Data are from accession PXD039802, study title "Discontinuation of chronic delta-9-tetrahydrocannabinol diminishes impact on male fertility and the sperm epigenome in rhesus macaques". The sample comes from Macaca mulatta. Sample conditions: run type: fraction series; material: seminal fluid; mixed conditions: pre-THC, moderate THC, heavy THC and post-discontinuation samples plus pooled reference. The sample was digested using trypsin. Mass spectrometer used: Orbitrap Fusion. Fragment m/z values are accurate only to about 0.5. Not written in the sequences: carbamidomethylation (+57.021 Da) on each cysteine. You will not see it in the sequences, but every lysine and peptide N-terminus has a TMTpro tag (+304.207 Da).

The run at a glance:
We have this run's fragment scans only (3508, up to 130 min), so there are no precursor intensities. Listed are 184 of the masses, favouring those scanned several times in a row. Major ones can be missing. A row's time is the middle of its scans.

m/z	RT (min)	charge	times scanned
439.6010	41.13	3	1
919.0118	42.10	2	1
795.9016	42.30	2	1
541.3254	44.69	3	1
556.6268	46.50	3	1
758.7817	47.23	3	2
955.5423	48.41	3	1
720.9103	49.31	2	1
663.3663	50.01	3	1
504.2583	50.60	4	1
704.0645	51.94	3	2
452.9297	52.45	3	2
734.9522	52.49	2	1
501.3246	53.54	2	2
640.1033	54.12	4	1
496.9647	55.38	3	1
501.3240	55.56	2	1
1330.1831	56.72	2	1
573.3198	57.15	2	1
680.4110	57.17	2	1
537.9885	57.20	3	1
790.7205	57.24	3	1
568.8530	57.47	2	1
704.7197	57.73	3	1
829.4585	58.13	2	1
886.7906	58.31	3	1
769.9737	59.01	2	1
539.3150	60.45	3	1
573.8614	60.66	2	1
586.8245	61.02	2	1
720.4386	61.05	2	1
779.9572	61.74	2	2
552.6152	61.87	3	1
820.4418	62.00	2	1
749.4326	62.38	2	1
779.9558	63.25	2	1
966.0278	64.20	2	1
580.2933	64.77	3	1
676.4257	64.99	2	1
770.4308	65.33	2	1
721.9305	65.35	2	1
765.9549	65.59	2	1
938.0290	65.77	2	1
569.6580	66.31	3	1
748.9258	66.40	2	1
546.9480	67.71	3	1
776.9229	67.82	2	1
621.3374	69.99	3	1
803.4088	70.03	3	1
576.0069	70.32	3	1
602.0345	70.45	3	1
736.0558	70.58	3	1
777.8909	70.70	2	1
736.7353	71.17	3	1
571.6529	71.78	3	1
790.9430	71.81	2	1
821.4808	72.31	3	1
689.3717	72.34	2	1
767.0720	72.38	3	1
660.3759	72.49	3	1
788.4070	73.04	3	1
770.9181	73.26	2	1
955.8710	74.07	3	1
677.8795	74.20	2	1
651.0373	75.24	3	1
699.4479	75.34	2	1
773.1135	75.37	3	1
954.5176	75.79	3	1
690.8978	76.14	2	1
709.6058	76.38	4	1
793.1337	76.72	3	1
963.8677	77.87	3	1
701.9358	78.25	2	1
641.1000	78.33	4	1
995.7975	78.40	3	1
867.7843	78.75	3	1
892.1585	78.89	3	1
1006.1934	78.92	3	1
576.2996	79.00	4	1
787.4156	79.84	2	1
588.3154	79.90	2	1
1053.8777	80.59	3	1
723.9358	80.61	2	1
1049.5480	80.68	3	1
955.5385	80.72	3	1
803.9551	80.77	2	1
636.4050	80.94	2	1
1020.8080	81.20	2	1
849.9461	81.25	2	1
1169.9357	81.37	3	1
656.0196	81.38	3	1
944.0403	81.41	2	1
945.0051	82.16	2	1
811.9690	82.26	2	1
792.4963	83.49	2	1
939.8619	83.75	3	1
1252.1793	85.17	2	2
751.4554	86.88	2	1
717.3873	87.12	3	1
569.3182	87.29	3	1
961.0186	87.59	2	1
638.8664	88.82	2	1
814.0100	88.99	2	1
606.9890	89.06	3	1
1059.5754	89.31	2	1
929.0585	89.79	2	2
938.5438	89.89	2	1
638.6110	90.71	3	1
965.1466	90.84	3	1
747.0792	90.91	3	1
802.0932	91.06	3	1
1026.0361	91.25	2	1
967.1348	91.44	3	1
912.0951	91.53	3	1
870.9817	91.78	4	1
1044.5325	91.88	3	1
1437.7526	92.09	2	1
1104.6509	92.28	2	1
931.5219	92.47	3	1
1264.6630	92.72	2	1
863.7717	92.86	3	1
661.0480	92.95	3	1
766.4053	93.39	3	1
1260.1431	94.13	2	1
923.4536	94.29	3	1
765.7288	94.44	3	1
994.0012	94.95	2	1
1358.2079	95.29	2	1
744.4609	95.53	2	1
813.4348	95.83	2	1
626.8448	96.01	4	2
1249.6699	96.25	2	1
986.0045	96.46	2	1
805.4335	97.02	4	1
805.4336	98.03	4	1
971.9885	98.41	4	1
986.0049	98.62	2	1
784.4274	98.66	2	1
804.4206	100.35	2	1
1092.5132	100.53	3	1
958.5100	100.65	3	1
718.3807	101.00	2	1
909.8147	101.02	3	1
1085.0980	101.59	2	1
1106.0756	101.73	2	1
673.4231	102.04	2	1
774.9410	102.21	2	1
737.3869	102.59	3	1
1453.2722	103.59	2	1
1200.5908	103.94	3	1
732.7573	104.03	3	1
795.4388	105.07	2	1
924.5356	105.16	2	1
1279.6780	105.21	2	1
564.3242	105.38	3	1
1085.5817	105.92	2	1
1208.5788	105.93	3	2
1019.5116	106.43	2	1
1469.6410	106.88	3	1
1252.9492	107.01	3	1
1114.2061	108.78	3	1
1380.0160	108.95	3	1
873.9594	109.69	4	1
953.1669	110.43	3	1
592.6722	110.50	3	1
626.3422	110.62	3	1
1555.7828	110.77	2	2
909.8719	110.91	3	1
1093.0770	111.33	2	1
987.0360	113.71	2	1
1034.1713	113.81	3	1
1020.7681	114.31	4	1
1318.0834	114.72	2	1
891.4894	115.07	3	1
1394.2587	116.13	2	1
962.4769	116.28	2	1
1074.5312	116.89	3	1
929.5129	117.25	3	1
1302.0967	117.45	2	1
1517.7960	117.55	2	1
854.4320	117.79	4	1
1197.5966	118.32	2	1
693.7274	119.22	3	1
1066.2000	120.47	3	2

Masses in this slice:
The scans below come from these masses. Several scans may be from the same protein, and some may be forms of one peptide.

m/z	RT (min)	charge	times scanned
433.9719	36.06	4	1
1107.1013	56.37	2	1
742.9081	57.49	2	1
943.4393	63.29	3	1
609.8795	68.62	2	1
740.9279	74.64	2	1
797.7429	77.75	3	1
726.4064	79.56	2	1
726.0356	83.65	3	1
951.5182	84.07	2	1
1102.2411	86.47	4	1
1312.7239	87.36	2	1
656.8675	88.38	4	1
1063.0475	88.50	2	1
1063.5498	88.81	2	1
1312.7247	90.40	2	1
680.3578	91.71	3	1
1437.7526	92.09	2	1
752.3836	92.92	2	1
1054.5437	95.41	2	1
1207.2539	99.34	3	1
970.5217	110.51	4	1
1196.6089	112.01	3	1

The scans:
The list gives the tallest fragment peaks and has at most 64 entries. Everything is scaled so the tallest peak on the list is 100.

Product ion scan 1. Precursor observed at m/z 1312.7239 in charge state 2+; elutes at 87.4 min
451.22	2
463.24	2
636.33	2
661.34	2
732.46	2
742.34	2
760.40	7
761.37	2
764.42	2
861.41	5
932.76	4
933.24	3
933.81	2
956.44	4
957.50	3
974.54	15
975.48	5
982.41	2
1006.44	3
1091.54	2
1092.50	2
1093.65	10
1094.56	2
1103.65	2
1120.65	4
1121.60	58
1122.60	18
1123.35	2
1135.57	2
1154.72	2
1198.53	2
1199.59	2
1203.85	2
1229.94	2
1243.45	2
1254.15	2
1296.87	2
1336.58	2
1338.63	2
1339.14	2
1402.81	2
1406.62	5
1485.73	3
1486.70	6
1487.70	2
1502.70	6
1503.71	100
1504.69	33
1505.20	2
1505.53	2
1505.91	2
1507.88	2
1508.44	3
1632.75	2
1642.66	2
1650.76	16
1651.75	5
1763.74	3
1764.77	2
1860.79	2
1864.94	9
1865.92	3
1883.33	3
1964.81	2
Identified fragments:
| m/z | ion |
|---|---|
| 451.22 | y1 +K |
| 636.33 | y3 +AN |
| 764.42 | y4 +Q |
| 1006.44 | y6 +EL |
| 1135.57 | y7 +E |
| 1406.62 | y10 +PSS |
| 1503.71 | y11 +P |
| 1650.76 | y12 +F |
| 1763.74 | y13 +L |
| 1864.94 | y14 +T |
| 982.41 | y15++ +V |
| 463.24 | b2 +AS |
| 661.34 | b4 +PT |
| 760.40 | b5 +V |
| 861.41 | b6 +T |
| 974.54 | b7 +L |
| 1121.60 | b8 +F |
| 1402.81 | b11 +PPS |
| 1485.73 | y11-H2O |
| 1486.70 | y11-NH3 |
| 1632.75 | y12-H2O |
| 742.34 | b5-H2O |
| 956.44 | b7-H2O |
| 1093.65 | a8 |
| 761.37 | b5 isotope |
| 975.48 | b7 isotope |
| 1122.60 | b8 isotope |
| 1487.70 | y11-NH3 isotope |
| 1504.69 | y11 isotope |
| 1651.75 | y12 isotope |
| 1764.77 | y13 isotope |
| 1865.92 | y14 isotope |
Likeliest peptide: ASPTVTLFPPSSEELQANK
Certainty: 85%
Competing matches: ATPSVTLFPPSSEELQANK - 15%
Another sequence also explains some of the peaks.

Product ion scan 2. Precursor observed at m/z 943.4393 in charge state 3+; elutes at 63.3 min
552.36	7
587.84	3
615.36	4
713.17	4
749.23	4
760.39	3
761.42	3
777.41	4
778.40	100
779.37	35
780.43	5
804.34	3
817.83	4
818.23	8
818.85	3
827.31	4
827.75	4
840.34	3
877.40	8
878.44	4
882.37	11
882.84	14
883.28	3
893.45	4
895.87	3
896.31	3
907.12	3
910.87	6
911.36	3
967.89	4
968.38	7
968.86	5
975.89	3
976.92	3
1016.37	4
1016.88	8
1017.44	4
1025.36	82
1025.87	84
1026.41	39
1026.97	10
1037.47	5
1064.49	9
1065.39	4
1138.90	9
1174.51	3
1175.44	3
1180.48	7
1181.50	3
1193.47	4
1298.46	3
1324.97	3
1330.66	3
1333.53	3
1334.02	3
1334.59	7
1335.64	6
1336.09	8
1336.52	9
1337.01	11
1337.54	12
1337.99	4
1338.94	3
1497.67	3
Identified fragments:
| m/z | ion |
|---|---|
| 552.36 | y2 +TK |
| 893.45 | y5 +DPE |
| 1064.49 | y7 +GN |
| 1193.47 | y8 +E |
| 1330.66 | y9 +H |
| 827.31 | y11++ +YC |
| 895.87 | y12++ +H |
| 975.89 | y13++ +C |
| 615.36 | b2 +YF |
| 877.40 | b4 +YV |
| 1037.47 | b5 +C |
| 1174.51 | b6 +H |
| 1337.54 | b7 +Y |
| 1497.67 | b8 +C |
| 817.83 | b9++ +H |
| 882.84 | b10++ +E |
| 910.87 | b11++ +G |
| 967.89 | b12++ +N |
| 1138.90 | b15++ +DPE |
| 778.40 | y4 or b3 |
| 1025.36 | y14++ or b13++ |
| 878.44 | b4 isotope |
| 1065.39 | y7 isotope |
Likeliest peptide: YFYVCHYCHEGNDPETK isolated at M+1
Certainty: 99%

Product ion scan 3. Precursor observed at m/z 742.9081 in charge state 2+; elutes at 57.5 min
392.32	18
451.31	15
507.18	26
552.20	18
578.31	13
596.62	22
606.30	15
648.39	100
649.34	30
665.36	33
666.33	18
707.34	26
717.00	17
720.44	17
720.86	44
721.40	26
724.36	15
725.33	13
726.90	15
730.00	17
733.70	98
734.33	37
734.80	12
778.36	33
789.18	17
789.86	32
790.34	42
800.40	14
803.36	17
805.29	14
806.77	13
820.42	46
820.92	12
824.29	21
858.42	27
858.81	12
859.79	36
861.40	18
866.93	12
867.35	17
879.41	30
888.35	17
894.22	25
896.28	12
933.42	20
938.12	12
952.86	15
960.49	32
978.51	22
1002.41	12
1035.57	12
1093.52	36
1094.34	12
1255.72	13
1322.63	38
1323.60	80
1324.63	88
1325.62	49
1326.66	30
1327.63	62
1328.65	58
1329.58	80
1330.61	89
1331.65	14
Identified fragments:
| m/z | ion |
|---|---|
| 507.18 | y5 |
| 606.30 | y6 +V |
| 707.34 | y7 +T |
| 820.42 | y8 +L |
| 933.42 | y9 +I |
| 1093.52 | y10 +C |
| 392.32 | b1 +S |
| 552.20 | b2 +C |
| 665.36 | b3 +I |
| 778.36 | b4 +L |
| 879.41 | b5 +T |
| 978.51 | b6 +V |
| 803.36 | y8-NH3 |
| 861.40 | b5-H2O |
| 960.49 | b6-H2O |
| 733.70 | p-H2O++ |
| 666.33 | b3 isotope |
| 1094.34 | y10 isotope |
Likeliest peptide: SCILTVSGTSR
Certainty: 99%

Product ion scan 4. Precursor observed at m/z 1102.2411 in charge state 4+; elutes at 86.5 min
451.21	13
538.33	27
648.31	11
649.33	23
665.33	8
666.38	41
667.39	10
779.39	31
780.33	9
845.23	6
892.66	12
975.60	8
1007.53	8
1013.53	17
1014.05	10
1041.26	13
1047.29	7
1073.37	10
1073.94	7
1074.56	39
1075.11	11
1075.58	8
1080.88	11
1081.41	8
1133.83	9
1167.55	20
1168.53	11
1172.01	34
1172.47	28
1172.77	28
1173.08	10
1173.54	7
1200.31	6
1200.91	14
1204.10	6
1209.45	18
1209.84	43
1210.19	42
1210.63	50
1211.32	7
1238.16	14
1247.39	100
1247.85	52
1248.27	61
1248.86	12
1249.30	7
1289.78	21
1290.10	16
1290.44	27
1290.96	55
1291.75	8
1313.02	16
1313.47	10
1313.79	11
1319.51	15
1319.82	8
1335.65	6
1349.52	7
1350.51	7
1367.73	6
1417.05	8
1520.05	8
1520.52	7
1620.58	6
Identified fragments:
| m/z | ion |
|---|---|
| 451.21 | y1 +K |
| 538.33 | y2 +S |
| 666.38 | y3 +Q |
| 779.39 | y4 +I |
| 892.66 | y5 +L |
| 1007.53 | y6 +D |
| 1167.55 | y7 +C |
| 1367.73 | y9 +TV |
| 845.23 | b4 |
| 1073.37 | b6 +PM |
| 1349.52 | b19++ |
| 1520.05 | b22++ +PQD |
| 1013.53 | b22+++ |
| 1047.29 | b23+++ +T |
| 1172.01 | b26+++ +VCD |
| 1209.84 | b27+++ +L |
| 1247.39 | b28+++ +I |
| 1290.10 | b29+++ +Q |
| 648.31 | y3-H2O |
| 649.33 | y3-NH3 |
| 1073.94 | y15-H2O++ |
| 1041.26 | y23+++ or b23-H2O+++ |
| 667.39 | y3 isotope |
| 780.33 | y4 isotope |
| 1168.53 | y7 isotope |
Likeliest peptide: YGCCPMPNAICCSDHLHCCPQDTVCDLIQSK isolated at M+1
Certainty: 75%
Competing matches: YGCCPMPNAICCSDHLHCCPQ(+0.98)DTVCDLIQSK - 5%; YGCCPMPN(+0.98)AICCSDHLHCCPQDTVCDLIQSK - 5%

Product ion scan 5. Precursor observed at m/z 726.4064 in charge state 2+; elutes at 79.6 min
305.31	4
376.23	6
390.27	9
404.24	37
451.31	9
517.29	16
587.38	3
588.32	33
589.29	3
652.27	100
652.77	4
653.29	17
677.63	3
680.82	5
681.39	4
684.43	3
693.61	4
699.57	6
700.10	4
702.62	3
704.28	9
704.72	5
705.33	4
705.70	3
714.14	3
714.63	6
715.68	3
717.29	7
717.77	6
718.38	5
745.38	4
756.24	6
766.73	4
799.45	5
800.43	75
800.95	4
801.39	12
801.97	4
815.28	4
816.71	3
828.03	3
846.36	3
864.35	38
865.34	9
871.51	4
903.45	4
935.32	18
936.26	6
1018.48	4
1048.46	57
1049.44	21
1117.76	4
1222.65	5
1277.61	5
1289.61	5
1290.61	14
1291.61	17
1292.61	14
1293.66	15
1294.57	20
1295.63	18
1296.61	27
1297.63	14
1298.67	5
Identified fragments:
| m/z | ion |
|---|---|
| 652.27 | y5 |
| 864.35 | y7 +PD |
| 935.32 | y8 +A |
| 1048.46 | y9 +L |
| 404.24 | b1 +V |
| 517.29 | b2 +L |
| 588.32 | b3 +A |
| 800.43 | b5 +PD |
| 871.51 | b6 +A |
| 1018.48 | b7 +F |
| 1277.61 | b9 +VC |
| 846.36 | y7-H2O |
| 376.23 | a1 |
| 589.29 | b3 isotope |
| 865.34 | y7 isotope |
| 936.26 | y8 isotope |
| 1049.44 | y9 isotope |
Likeliest peptide: VLAPDAFVCR
Certainty: 99%

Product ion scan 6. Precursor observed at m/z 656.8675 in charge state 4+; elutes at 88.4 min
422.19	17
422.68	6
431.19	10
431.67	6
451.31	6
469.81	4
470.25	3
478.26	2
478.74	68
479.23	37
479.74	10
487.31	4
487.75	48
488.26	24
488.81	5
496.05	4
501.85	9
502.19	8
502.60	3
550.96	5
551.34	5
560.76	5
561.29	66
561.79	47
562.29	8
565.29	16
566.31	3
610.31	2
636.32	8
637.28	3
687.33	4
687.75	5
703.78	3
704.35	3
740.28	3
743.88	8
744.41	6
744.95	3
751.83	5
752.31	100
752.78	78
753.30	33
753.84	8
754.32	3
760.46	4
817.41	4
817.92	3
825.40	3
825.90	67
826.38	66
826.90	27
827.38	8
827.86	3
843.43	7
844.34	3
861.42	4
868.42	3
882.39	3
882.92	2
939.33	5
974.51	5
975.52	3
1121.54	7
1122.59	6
Same neutral mass as scan 1, in a different charge state. The peaks in common include scan 1's b5, b6, b7, b8, y1 and y3.
Identified fragments:
| m/z | ion |
|---|---|
| 451.31 | y1 +K |
| 565.29 | y2 +N |
| 636.32 | y3 +A |
| 703.78 | y10++ |
| 752.31 | y11++ +P |
| 825.90 | y12++ +F |
| 882.39 | y13++ +L |
| 760.46 | b5 |
| 861.42 | b6 +T |
| 431.19 | b6++ |
| 974.51 | b7 +L |
| 487.75 | b7++ |
| 1121.54 | b8 +F |
| 561.29 | b8++ |
| 843.43 | b6-H2O |
| 743.88 | y11-NH3++ or y11-H2O++ |
| 566.31 | y2 isotope |
| 637.28 | y3 isotope |
| 844.34 | b6-H2O isotope |
| 975.52 | b7 isotope |
| 1122.59 | b8 isotope |
Likeliest peptide: ASPTVTLFPPSSEELQANK
Certainty: 70%
Competing matches: ATPSVTLFPPSSEELQANK - 30%
Another sequence also explains some of the peaks.

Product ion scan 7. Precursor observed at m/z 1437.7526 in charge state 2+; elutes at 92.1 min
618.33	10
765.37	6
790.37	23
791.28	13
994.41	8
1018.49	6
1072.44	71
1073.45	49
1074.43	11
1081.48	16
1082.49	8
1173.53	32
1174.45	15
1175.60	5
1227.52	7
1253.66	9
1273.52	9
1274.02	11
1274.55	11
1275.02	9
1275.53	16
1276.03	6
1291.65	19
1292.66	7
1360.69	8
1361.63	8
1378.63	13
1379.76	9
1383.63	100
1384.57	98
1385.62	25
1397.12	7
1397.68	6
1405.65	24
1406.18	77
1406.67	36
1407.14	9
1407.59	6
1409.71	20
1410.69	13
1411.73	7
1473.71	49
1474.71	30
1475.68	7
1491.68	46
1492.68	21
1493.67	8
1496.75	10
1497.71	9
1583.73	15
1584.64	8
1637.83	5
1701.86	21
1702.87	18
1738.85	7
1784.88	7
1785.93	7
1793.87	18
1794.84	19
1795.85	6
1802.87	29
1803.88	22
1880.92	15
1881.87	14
Identified fragments:
| m/z | ion |
|---|---|
| 790.37 | y7 |
| 1072.44 | y10 +PGQ |
| 1173.53 | y11 +T |
| 1383.63 | y13 +PI |
| 1496.75 | y14 +L |
| 1583.73 | y15 +S |
| 1793.87 | y17 +PL |
| 1880.92 | y18 +S |
| 618.33 | b3 +DVV |
| 765.37 | b4 +M(+15.99) |
| 994.41 | b6 +TQ |
| 1081.48 | b7 +S |
| 1291.65 | b9 +PL |
| 1378.63 | b10 +S |
| 1491.68 | b11 +L |
| 1701.86 | b13 +PI |
| 1802.87 | b14 +T |
| 1273.52 | b9-H2O |
| 1274.55 | b9-NH3 |
| 1360.69 | b10-H2O |
| 1473.71 | b11-H2O |
| 1784.88 | b14-H2O |
| 791.28 | y7 isotope |
| 1073.45 | y10 isotope |
| 1082.49 | b7 isotope |
| 1174.45 | y11 isotope |
| 1292.66 | b9 isotope |
| 1379.76 | b10 isotope |
| 1384.57 | y13 isotope |
| 1492.68 | b11 isotope |
| 1497.71 | y14 isotope |
| 1584.64 | y15 isotope |
| 1702.87 | b13 isotope |
| 1794.84 | y17 isotope |
| 1803.88 | b14 isotope |
| 1881.87 | y18 isotope |
Likeliest peptide: DVVM(+15.99)TQSPLSLPITPGQPASISCR
Certainty: 90%

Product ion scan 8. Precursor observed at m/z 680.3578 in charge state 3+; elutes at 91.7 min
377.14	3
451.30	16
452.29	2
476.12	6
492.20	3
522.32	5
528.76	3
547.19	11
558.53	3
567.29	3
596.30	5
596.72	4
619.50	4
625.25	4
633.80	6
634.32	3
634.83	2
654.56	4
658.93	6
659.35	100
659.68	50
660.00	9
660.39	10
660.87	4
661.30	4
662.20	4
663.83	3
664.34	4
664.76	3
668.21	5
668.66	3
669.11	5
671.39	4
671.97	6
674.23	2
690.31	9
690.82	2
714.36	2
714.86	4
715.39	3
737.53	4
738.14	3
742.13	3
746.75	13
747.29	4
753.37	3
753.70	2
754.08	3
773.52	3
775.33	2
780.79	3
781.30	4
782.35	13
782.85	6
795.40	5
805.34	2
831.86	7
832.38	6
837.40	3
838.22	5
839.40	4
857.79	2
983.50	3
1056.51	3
Identified fragments:
| m/z | ion |
|---|---|
| 377.14 | y3 +DSR |
| 476.12 | y4 +V |
| 547.19 | y5 +A |
| 660.00 | y6 +L |
| 1056.51 | y10 |
| 983.50 | b6 |
| 690.31 | b10++ |
| 746.75 | b11++ +L |
| 782.35 | b12++ +A |
Likeliest peptide: YVMGNNPADLLAVDSR
Certainty: 90%

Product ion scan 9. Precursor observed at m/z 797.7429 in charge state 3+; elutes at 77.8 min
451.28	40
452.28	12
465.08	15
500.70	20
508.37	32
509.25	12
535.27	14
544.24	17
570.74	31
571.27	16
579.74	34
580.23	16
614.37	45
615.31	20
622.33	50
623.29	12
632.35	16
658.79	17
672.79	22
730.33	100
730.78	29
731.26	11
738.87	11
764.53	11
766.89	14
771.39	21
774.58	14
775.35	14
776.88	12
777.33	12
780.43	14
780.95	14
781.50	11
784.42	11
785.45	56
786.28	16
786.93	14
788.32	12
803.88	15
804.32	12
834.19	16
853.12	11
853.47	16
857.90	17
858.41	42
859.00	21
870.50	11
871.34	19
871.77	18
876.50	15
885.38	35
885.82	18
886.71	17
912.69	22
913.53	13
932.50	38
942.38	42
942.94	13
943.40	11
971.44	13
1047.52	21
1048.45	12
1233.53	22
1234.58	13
Identified fragments:
| m/z | ion |
|---|---|
| 451.28 | y1 +K |
| 508.37 | y2 +G |
| 622.33 | y3 +N |
| 785.45 | y4 +Y |
| 932.50 | y5 +F |
| 1047.52 | y6 +D |
| 1233.53 | y7 +W |
| 632.35 | b3 +EVV |
| 500.70 | b6++ +CHA |
| 544.24 | b7++ +S |
| 579.74 | b8++ +A |
| 672.79 | b9++ +W |
| 730.33 | b10++ +D |
| 803.88 | b11++ +F |
| 885.38 | b12++ +Y |
| 942.38 | b13++ +N |
| 614.37 | b3-H2O |
| 535.27 | b7-H2O++ |
| 570.74 | b8-H2O++ |
| 876.50 | b12-H2O++ |
| 452.28 | y1 isotope |
| 509.25 | y2 isotope |
| 615.31 | b3-H2O isotope |
| 623.29 | y3 isotope |
| 786.28 | y4 isotope |
| 1048.45 | y6 isotope |
| 1234.58 | y7 isotope |
Likeliest peptide: EVVCHASAWDFYNGK
Certainty: 99%

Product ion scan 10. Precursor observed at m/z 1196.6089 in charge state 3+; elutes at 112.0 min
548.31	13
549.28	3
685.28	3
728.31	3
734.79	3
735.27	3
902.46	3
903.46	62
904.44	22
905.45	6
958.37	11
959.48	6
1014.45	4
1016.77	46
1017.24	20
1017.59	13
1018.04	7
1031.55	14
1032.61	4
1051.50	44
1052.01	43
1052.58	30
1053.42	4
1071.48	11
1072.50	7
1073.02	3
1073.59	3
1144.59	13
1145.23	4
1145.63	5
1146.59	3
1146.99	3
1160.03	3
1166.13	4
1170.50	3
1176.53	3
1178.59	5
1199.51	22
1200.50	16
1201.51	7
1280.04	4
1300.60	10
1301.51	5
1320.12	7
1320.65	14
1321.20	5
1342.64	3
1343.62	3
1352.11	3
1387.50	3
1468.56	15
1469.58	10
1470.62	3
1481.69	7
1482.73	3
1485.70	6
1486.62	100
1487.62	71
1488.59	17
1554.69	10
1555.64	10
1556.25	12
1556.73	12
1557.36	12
Identified fragments:
| m/z | ion |
|---|---|
| 548.31 | y2 +PK |
| 903.46 | y5 +PEE |
| 1031.55 | y6 +Q |
| 1144.59 | y7 +L |
| 1051.50 | y16++ |
| 1300.60 | b8 |
| 1387.50 | b9 +S |
| 1486.62 | b10 +V |
| 1014.45 | y6-NH3 |
| 1170.50 | b7-NH3 |
| 1468.56 | b10-H2O |
| 549.28 | y2 isotope |
| 904.44 | y5 isotope |
| 1032.61 | y6 isotope |
| 1301.51 | b8 isotope |
| 1487.62 | b10 isotope |
Likeliest peptide: CFNEATCISVPPVDGYVMVLQPEEPK
Certainty: 90%

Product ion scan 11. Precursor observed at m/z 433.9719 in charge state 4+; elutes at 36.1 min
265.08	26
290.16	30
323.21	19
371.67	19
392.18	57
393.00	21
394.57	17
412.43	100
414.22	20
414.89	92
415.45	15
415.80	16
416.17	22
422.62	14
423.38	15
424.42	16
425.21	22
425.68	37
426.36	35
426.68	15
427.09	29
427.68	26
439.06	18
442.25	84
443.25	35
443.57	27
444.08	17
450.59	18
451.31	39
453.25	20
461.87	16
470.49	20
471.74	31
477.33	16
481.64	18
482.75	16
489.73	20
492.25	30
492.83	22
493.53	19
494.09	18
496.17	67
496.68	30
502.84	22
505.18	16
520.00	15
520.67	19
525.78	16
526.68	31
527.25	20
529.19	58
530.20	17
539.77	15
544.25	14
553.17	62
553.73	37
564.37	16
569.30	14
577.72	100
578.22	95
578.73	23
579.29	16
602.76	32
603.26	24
Identified fragments:
| m/z | ion |
|---|---|
| 392.18 | y3 +GCR |
| 529.19 | y4 +H |
| 496.17 | y8++ |
| 577.72 | y9++ +Y |
| 442.25 | b1 +H |
| 471.74 | b5++ |
| 553.17 | b6++ +Y |
| 602.76 | b7++ +V |
| 393.00 | y3 isotope |
| 443.25 | b1 isotope |
| 530.20 | y4 isotope |
Likeliest peptide: HHYSLYVHGCR
Certainty: 99%

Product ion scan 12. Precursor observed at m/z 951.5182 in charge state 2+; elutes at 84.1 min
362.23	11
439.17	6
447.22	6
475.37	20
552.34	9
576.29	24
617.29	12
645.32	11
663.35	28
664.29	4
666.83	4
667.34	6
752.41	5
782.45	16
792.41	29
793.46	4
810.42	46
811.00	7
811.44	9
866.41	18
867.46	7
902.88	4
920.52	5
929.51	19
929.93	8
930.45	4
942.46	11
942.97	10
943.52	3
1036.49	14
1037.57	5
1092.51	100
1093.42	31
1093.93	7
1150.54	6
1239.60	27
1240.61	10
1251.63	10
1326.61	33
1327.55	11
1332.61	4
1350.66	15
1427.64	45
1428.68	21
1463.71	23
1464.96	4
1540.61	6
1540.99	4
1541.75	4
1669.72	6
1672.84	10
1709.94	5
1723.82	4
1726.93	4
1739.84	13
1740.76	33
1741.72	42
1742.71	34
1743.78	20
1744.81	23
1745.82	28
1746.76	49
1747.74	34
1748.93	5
Identified fragments:
| m/z | ion |
|---|---|
| 439.17 | y3 +TYR |
| 552.34 | y4 +I |
| 752.41 | y6 +TV |
| 866.41 | y7 +N |
| 1092.51 | y9 +PE |
| 1239.60 | y10 +F |
| 1326.61 | y11 +S |
| 1427.64 | y12 +T |
| 1540.61 | y13 +L |
| 362.23 | b1 +G |
| 475.37 | b2 +L |
| 576.29 | b3 +T |
| 663.35 | b4 +S |
| 810.42 | b5 +F |
| 1036.49 | b7 +PE |
| 1150.54 | b8 +N |
| 1251.63 | b9 +T |
| 1350.66 | b10 +V |
| 1463.71 | b11 +I |
| 645.32 | b4-H2O |
| 792.41 | b5-H2O |
| 1332.61 | b10-H2O |
| 1709.94 | b13-H2O |
| 447.22 | a2 |
| 782.45 | a5 |
| 942.46 | p-H2O++ |
| 664.29 | b4 isotope |
| 793.46 | b5-H2O isotope |
| 867.46 | y7 isotope |
| 1037.57 | b7 isotope |
| 1093.42 | y9 isotope |
| 1240.61 | y10 isotope |
| 1327.55 | y11 isotope |
| 1428.68 | y12 isotope |
Likeliest peptide: GLTSFPENTVITYR
Certainty: 99%

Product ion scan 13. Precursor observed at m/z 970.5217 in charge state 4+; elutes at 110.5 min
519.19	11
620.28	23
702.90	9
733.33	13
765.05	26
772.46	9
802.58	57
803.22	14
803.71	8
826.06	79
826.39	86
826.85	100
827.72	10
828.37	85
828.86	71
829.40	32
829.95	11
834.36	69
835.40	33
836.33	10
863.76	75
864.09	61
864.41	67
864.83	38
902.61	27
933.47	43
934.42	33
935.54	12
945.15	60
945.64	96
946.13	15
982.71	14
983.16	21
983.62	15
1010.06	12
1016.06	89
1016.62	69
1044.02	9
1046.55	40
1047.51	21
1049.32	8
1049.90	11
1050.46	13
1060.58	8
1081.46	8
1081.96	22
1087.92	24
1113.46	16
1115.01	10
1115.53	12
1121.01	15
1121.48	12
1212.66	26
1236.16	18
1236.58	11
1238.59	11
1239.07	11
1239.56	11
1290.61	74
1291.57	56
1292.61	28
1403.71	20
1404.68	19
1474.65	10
Identified fragments:
| m/z | ion |
|---|---|
| 519.19 | y4 |
| 620.28 | y5 +T |
| 733.33 | y6 +L |
| 834.36 | y7 +T |
| 933.47 | y8 +V |
| 1046.55 | y9 +L |
| 1290.61 | y11 +N(+0.98)E |
| 1403.71 | y12 +L |
| 1474.65 | y13 +A |
| 828.37 | b12++ |
| 1081.96 | b17++ |
| 802.58 | b19+++ +EL |
| 1238.59 | b20++ +A |
| 826.39 | b20+++ |
| 864.09 | b21+++ +L |
| 945.15 | b23+++ +N(+0.98)E |
| 835.40 | y7 isotope |
| 934.42 | y8 isotope |
| 1291.57 | y11 isotope |
| 1404.68 | y12 isotope |
Likeliest peptide: SGNTFRPEVHLLPPPSEELALN(+0.98)ELVTLTCLAR
Certainty: 80%
Competing matches: none of these - 20%

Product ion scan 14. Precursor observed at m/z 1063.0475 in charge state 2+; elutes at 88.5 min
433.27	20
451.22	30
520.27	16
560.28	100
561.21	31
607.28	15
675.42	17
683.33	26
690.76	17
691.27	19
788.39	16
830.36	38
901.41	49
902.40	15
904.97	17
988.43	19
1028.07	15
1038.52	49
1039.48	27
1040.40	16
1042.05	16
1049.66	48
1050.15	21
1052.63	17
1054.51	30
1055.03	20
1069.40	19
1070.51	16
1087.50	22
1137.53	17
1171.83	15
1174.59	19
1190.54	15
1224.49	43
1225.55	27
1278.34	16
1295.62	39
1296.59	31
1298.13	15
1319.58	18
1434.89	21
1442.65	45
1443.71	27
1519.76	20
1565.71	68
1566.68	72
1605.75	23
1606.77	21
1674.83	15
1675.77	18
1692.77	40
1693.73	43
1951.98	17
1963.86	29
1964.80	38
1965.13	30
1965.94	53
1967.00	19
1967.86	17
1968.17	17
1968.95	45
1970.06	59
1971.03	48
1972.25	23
Identified fragments:
| m/z | ion |
|---|---|
| 560.28 | y5 |
| 675.42 | y6 +D |
| 788.39 | y7 +L |
| 1038.52 | y9 +SY |
| 1137.53 | y10 +V |
| 1224.49 | y11 +S |
| 1295.62 | y12 +A |
| 1442.65 | y13 +F |
| 1605.75 | y14 +Y |
| 1692.77 | y15 +S |
| 433.27 | b1 +Q |
| 520.27 | b2 +S |
| 683.33 | b3 +Y |
| 830.36 | b4 +F |
| 901.41 | b5 +A |
| 988.43 | b6 +S |
| 1087.50 | b7 +V |
| 1174.59 | b8 +S |
| 1565.71 | b11 +YLD |
| 1674.83 | y15-H2O |
| 1675.77 | y15-NH3 |
| 1069.40 | b7-H2O |
| 1319.58 | b9-H2O |
| 561.21 | y5 isotope |
| 902.40 | b5 isotope |
| 1039.48 | y9 isotope |
| 1225.55 | y11 isotope |
| 1296.59 | y12 isotope |
| 1443.71 | y13 isotope |
| 1566.68 | b11 isotope |
| 1606.77 | y14 isotope |
| 1693.73 | y15 isotope |
Likeliest peptide: QSYFASVSYLDTQVGR
Certainty: 99%

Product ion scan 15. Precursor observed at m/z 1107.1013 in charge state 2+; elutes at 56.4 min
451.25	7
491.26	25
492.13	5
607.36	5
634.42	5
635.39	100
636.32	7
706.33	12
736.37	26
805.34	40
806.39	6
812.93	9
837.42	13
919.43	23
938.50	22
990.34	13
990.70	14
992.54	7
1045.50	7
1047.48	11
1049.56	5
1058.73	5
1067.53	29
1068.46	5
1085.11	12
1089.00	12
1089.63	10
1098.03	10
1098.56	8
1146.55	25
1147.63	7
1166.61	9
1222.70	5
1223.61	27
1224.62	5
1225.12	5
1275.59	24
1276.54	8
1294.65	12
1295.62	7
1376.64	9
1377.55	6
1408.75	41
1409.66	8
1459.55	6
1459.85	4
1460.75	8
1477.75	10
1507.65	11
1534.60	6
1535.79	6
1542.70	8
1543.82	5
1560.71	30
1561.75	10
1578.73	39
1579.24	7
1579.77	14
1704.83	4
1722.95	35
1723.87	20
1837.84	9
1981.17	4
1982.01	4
Identified fragments:
| m/z | ion |
|---|---|
| 451.25 | y1 +K |
| 635.39 | y3 +PS |
| 736.37 | y4 +T |
| 837.42 | y5 +T |
| 938.50 | y6 +T |
| 1067.53 | y7 +E |
| 1166.61 | y8 +V |
| 1223.61 | y9 +G |
| 1294.65 | y10 +A |
| 1408.75 | y11 +N |
| 1507.65 | y12 +V |
| 1722.95 | y15 +GSA |
| 1837.84 | y16 +D |
| 491.26 | b2 +AD |
| 706.33 | b5 +GSA |
| 805.34 | b6 +V |
| 919.43 | b7 +N |
| 990.34 | b8 +A |
| 1047.48 | b9 +G |
| 1146.55 | b10 +V |
| 1275.59 | b11 +E |
| 1376.64 | b12 +T |
| 1477.75 | b13 +T |
| 1049.56 | y7-H2O |
| 1704.83 | y15-H2O |
| 1459.55 | b13-H2O |
| 1460.75 | b13-NH3 |
| 1560.71 | b14-H2O |
| 607.36 | a4 |
| 1578.73 | y13 or b14 |
| 1098.03 | p-H2O++ |
| 492.13 | b2 isotope |
| 636.32 | y3 isotope |
| 806.39 | b6 isotope |
| 1068.46 | y7 isotope |
| 1147.63 | b10 isotope |
| 1224.62 | y9 isotope |
| 1276.54 | b11 isotope |
| 1295.62 | y10 isotope |
| 1377.55 | b12 isotope |
| 1409.66 | y11 isotope |
| 1723.87 | y15 isotope |
Likeliest peptide: ADGSAVNAGVETTTPSK
Certainty: 99%

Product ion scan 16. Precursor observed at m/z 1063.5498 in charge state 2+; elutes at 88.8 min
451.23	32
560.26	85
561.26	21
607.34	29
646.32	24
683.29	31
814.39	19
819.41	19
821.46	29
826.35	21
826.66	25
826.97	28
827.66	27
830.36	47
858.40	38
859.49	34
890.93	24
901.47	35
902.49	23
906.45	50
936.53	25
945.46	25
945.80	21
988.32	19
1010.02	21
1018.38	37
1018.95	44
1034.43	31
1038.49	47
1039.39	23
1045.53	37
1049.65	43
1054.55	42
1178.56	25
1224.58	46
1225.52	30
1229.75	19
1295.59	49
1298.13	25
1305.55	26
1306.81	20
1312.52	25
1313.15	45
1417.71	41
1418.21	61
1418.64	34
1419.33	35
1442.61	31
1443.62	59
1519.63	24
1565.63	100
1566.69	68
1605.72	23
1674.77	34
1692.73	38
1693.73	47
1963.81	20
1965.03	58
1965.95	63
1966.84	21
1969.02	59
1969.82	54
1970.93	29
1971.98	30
Identified fragments:
| m/z | ion |
|---|---|
| 560.26 | y5 |
| 1038.49 | y9 |
| 1224.58 | y11 +SV |
| 1295.59 | y12 +A |
| 1442.61 | y13 +F |
| 1605.72 | y14 +Y |
| 1692.73 | y15 +S |
| 683.29 | b3 +QSY |
| 830.36 | b4 +F |
| 901.47 | b5 +A |
| 988.32 | b6 +S |
| 1565.63 | b11 |
| 561.26 | y5 isotope |
| 902.49 | b5 isotope |
| 1039.39 | y9 isotope |
| 1225.52 | y11 isotope |
| 1566.69 | b11 isotope |
| 1693.73 | y15 isotope |
Likeliest peptide: QSYFASVSYLDTQVGR isolated at M+1
Certainty: 99%

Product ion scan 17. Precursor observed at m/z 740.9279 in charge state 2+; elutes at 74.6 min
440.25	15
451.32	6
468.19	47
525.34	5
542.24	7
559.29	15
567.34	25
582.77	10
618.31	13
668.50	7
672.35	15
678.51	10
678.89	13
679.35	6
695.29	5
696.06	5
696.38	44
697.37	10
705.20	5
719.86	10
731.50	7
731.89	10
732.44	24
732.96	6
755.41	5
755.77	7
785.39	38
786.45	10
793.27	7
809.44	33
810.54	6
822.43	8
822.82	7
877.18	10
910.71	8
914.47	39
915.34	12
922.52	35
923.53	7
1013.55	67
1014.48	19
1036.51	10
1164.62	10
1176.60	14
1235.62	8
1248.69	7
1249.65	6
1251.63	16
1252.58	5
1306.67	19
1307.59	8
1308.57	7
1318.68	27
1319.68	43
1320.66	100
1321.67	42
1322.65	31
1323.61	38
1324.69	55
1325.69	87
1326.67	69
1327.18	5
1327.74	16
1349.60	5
Identified fragments:
| m/z | ion |
|---|---|
| 559.29 | y5 |
| 672.35 | y6 +I |
| 785.39 | y7 +L |
| 914.47 | y8 +E |
| 1013.55 | y9 +V |
| 468.19 | b1 +Y |
| 567.34 | b2 +V |
| 696.38 | b3 +E |
| 809.44 | b4 +L |
| 922.52 | b5 +I |
| 1036.51 | b6 +N |
| 1164.62 | b7 +Q |
| 1235.62 | b8 +A |
| 1306.67 | b9 +A |
| 542.24 | y5-NH3 |
| 440.25 | a1 |
| 668.50 | a3 |
| 731.89 | p-H2O++ |
| 697.37 | b3 isotope |
| 786.45 | y7 isotope |
| 810.54 | b4 isotope |
| 915.34 | y8 isotope |
| 923.53 | b5 isotope |
| 1014.48 | y9 isotope |
| 1307.59 | b9 isotope |
Likeliest peptide: YVELINQAAR
Certainty: 99%

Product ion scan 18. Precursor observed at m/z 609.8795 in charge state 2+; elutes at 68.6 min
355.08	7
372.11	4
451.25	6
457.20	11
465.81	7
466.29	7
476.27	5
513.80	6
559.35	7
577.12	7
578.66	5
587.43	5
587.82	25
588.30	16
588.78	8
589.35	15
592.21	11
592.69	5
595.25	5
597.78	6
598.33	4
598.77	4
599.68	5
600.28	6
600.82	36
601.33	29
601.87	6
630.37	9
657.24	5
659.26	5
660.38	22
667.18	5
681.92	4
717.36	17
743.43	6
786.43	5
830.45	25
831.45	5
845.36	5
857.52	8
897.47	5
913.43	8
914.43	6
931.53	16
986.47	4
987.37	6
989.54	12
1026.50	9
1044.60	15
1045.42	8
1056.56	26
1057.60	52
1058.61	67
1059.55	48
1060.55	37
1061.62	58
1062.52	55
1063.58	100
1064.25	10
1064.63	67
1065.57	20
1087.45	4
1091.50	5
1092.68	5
Identified fragments:
| m/z | ion |
|---|---|
| 559.35 | y5 |
| 630.37 | y6 +A |
| 743.43 | y7 +L |
| 857.52 | y8 +N |
| 476.27 | b2 +GN |
| 589.35 | b3 +L |
| 660.38 | b4 +A |
| 717.36 | b5 +G |
| 830.45 | b6 +L |
| 931.53 | b7 +T |
| 1044.60 | b8 +L |
| 913.43 | b7-H2O |
| 1026.50 | b8-H2O |
| 600.82 | p-H2O++ |
| 831.45 | b6 isotope |
| 1045.42 | b8 isotope |
Likeliest peptide: GNLAGLTLR
Certainty: 99%

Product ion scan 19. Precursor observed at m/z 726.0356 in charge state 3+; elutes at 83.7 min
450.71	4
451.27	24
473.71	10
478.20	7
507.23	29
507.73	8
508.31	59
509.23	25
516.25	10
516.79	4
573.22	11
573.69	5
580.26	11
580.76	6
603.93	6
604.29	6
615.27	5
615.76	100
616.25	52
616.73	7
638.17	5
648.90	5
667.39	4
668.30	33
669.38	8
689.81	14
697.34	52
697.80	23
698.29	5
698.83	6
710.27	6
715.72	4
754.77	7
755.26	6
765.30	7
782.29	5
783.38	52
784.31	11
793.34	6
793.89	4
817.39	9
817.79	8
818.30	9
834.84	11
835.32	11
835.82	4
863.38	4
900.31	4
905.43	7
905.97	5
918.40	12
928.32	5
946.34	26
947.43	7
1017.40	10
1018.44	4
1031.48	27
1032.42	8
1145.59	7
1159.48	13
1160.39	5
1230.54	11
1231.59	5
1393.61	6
Identified fragments:
| m/z | ion |
|---|---|
| 451.27 | y1 +K |
| 508.31 | y2 +G |
| 668.30 | y3 +C |
| 783.38 | y4 +D |
| 946.34 | y5 +Y |
| 473.71 | y5++ |
| 1017.40 | y6 +A |
| 1145.59 | y7 +Q |
| 573.22 | y7++ |
| 817.39 | b4 |
| 918.40 | b5 +T |
| 1031.48 | b6 +I |
| 516.25 | b6++ |
| 1159.48 | b7 +Q |
| 580.26 | b7++ |
| 1230.54 | b8 +A |
| 615.76 | b8++ |
| 1393.61 | b9 +Y |
| 697.34 | b9++ |
| 754.77 | b10++ +D |
| 835.32 | b11++ +C |
| 863.38 | b12++ +G |
| 765.30 | y4-H2O |
| 928.32 | y5-H2O |
| 900.31 | b5-H2O |
| 507.23 | b6-H2O++ |
| 669.38 | y3 isotope |
| 784.31 | y4 isotope |
| 947.43 | y5 isotope |
| 1018.44 | y6 isotope |
| 1032.42 | b6 isotope |
| 1160.39 | b7 isotope |
| 1231.59 | b8 isotope |
Likeliest peptide: DYSFTIQAYDCGK
Certainty: 99%

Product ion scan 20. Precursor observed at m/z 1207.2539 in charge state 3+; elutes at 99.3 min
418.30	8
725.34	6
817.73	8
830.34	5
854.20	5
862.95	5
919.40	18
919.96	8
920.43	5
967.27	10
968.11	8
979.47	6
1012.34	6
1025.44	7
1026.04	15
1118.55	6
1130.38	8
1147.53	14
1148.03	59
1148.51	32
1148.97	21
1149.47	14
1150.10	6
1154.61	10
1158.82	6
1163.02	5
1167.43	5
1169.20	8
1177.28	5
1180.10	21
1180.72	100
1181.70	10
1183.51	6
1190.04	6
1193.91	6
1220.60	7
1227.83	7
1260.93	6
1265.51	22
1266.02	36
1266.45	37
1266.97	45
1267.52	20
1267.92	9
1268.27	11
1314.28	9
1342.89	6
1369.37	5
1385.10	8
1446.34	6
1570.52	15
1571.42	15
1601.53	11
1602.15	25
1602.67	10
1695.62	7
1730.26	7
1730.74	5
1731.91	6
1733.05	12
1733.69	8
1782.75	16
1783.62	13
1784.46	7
Identified fragments:
| m/z | ion |
|---|---|
| 725.34 | y5 |
| 854.20 | y6 +E |
| 967.27 | y7 +I |
| 1169.20 | y9 +SD |
| 1570.52 | y12 +SQW |
| 1782.75 | y14 +PD |
| 1602.15 | y24++ |
| 418.30 | b1 +I |
| 862.95 | b10++ |
| 919.40 | b11++ +L |
| 1026.04 | b13++ +PD |
| 1571.42 | y12 isotope |
| 1783.62 | y14 isotope |
Likeliest peptide: IPGKQDSVMCLPDSQWSDIEEFCNR
Certainty: 90%

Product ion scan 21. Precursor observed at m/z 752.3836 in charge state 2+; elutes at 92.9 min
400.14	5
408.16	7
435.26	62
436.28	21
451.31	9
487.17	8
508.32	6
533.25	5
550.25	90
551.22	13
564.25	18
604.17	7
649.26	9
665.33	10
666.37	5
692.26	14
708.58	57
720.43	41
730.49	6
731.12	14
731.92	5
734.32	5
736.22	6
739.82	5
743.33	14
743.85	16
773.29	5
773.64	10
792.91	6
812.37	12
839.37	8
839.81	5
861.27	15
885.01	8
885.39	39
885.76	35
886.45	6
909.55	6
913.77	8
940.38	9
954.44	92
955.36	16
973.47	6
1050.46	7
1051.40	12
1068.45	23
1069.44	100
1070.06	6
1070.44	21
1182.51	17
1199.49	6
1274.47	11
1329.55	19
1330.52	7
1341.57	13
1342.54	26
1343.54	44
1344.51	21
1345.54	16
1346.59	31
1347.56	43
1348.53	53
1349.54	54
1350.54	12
Identified fragments:
| m/z | ion |
|---|---|
| 435.26 | y3 +LFR |
| 550.25 | y4 +D |
| 665.33 | y5 +D |
| 812.37 | y6 +F |
| 940.38 | y7 +Q |
| 1068.45 | y8 +Q |
| 564.25 | b2 +MQ |
| 692.26 | b3 +Q |
| 839.37 | b4 +F |
| 954.44 | b5 +D |
| 1069.44 | b6 +D |
| 1182.51 | b7 +L |
| 1329.55 | b8 +F |
| 533.25 | y4-NH3 |
| 1050.46 | y8-H2O |
| 408.16 | a1 |
| 1051.40 | b6-H2O or y8-NH3 |
| 743.33 | p-H2O++ |
| 551.22 | y4 isotope |
| 666.37 | y5 isotope |
| 955.36 | b5 isotope |
| 1330.52 | b8 isotope |
Likeliest peptide: MQQFDDLFR
Certainty: 99%

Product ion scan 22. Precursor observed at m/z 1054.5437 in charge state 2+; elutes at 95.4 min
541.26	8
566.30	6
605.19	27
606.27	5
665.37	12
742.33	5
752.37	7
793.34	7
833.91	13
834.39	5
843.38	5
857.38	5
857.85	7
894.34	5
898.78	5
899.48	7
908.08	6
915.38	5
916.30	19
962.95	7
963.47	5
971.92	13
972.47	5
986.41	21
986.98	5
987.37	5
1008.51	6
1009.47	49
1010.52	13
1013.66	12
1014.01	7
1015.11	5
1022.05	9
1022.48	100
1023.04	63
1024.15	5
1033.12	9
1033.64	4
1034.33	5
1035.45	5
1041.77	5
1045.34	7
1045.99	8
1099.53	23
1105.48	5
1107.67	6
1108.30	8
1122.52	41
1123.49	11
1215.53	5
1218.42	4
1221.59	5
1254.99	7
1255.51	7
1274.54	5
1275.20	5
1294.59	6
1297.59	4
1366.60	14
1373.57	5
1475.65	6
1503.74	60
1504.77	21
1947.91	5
Identified fragments:
| m/z | ion |
|---|---|
| 605.19 | y5 |
| 742.33 | y6 +H |
| 986.41 | y8 +PF |
| 1099.53 | y9 +L |
| 566.30 | b2 +NF |
| 665.37 | b3 +V |
| 793.34 | b4 +Q |
| 894.34 | b5 +T |
| 1009.47 | b6 +D |
| 1122.52 | b7 +L |
| 1366.60 | b9 +PF |
| 1503.74 | b10 +H |
| 752.37 | b10++ |
| 971.92 | b14++ |
| 541.26 | y9-H2O++ |
| 1297.59 | y11-H2O |
| 1105.48 | b7-NH3 |
| 606.27 | y5 isotope |
| 1010.52 | b6 isotope |
| 1123.49 | b7 isotope |
| 1504.77 | b10 isotope |
Likeliest peptide: NFVQTDLPFHPLTQM(+15.99)
Certainty: 99%

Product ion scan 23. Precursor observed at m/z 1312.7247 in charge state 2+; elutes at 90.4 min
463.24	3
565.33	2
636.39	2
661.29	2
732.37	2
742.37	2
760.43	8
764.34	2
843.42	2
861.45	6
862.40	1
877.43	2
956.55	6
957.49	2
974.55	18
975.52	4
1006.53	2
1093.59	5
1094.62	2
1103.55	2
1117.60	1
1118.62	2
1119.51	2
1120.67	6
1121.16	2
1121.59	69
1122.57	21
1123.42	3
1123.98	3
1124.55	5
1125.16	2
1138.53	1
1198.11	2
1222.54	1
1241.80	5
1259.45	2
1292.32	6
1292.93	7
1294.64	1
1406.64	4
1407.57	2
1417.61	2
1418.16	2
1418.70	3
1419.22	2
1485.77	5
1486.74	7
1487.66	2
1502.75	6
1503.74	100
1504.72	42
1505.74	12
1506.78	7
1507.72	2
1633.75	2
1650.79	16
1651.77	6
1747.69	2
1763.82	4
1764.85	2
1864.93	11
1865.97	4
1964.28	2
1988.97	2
The same precursor as scan 1, but 3 min later. Shared peaks include scan 1's b8, y3, y6, y10, y11, y12, y13 and y14.
Identified fragments:
| m/z | ion |
|---|---|
| 565.33 | y2 +NK |
| 636.39 | y3 +A |
| 877.43 | y5 +LQ |
| 1006.53 | y6 +E |
| 1406.64 | y10 |
| 1503.74 | y11 +P |
| 1650.79 | y12 +F |
| 1763.82 | y13 +L |
| 1864.93 | y14 +T |
| 463.24 | b2 +AS |
| 661.29 | b4 +PT |
| 760.43 | b5 +V |
| 861.45 | b6 +T |
| 974.55 | b7 +L |
| 1121.59 | b8 +F |
| 1988.97 | b16 |
| 1118.62 | y7-NH3 |
| 1485.77 | y11-H2O |
| 1486.74 | y11-NH3 |
| 742.37 | b5-H2O |
| 843.42 | b6-H2O |
| 956.55 | b7-H2O |
| 1103.55 | b8-H2O |
| 1093.59 | a8 |
| 862.40 | b6 isotope |
| 957.49 | b7-H2O isotope |
| 975.52 | b7 isotope |
| 1122.57 | b8 isotope |
| 1407.57 | y10 isotope |
| 1487.66 | y11-NH3 isotope |
| 1504.72 | y11 isotope |
| 1651.77 | y12 isotope |
| 1764.85 | y13 isotope |
| 1865.97 | y14 isotope |
Likeliest peptide: ASPTVTLFPPSSEELQANK
Certainty: 85%
Competing matches: ATPSVTLFPPSSEELQANK - 15%
Another sequence also explains some of the peaks.

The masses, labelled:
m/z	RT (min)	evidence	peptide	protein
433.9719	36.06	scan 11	HHYSLYVHGCR	CLSTN1
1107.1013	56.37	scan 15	ADGSAVNAGVETTTPSK	a variant or close relative of Ig-like domain-containing protein (F7GMK4)
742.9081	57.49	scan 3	SCILTVSGTSR	GRN
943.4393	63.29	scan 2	YFYVCHYCHEGNDPETK isolated at M+1	CRISP1
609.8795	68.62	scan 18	GNLAGLTLR	CLSTN1
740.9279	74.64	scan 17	YVELINQAAR	ACE
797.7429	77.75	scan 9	EVVCHASAWDFYNGK	ACE
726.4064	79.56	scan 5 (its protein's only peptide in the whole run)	VLAPDAFVCR	KLKB1 (rests on one peptide)
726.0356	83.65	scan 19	DYSFTIQAYDCGK	CLSTN1
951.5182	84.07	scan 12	GLTSFPENTVITYR	CD55
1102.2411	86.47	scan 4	YGCCPMPNAICCSDHLHCCPQDTVCDLIQSK isolated at M+1 (modification uncertain)	GRN
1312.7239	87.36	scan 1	ASPTVTLFPPSSEELQANK	a variant or close relative of Ig-like domain-containing protein (F7GMK4)
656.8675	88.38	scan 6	ASPTVTLFPPSSEELQANK (uncertain)	a variant or close relative of Ig-like domain-containing protein (F7GMK4), if the peptide is right
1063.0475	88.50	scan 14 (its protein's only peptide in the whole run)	QSYFASVSYLDTQVGR	IDS (rests on one peptide)
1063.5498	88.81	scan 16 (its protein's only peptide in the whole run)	QSYFASVSYLDTQVGR isolated at M+1	IDS (rests on one peptide)
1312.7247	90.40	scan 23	ASPTVTLFPPSSEELQANK	a variant or close relative of Ig-like domain-containing protein (F7GMK4)
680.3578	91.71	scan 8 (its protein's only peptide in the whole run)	YVMGNNPADLLAVDSR	DSG1 (rests on one peptide)
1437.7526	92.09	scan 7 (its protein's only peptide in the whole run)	DVVM(+15.99)TQSPLSLPITPGQPASISCR	IGKV2-65 (rests on one peptide)
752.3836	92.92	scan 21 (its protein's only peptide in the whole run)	MQQFDDLFR	ST6GALNAC6 (rests on one peptide)
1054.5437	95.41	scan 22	NFVQTDLPFHPLTQM(+15.99)	SORT1
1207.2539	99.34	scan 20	IPGKQDSVMCLPDSQWSDIEEFCNR	CD55
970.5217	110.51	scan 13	SGNTFRPEVHLLPPPSEELALN(+0.98)ELVTLTCLAR (uncertain)	Ig-like domain-containing protein (H9H2V9), if the peptide is right
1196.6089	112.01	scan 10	CFNEATCISVPPVDGYVMVLQPEEPK	CLSTN1

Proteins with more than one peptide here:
- Scans 1, 15 and 23: 2 peptides of Ig-like domain-containing protein (F7GMK4) or of its close relatives. Scan 6 may belong here too.
- Scans 3 and 4: 2 peptides of Progranulin (GRN, F7HAN1). These scans cover residues 72-82 and 229-259 of its 593 residues.
- Scans 9 and 17: 2 peptides of Angiotensin-converting enzyme (ACE, A0A1D5R9B8). These scans cover residues 806-815 and 955-969 of its 1307 residues.
- Scans 10, 11, 18 and 19: 4 peptides of Beta-catenin-interacting protein 1 (CLSTN1, F7HLC1). These scans cover residues 200-212, 493-503, 614-622 and 706-731 of its 1114 residues.
- Scans 12 and 20: 2 peptides of Complement decay-accelerating factor (CD55, A0A1D5QPW5). These scans cover residues 46-59 and 67-91 of its 566 residues.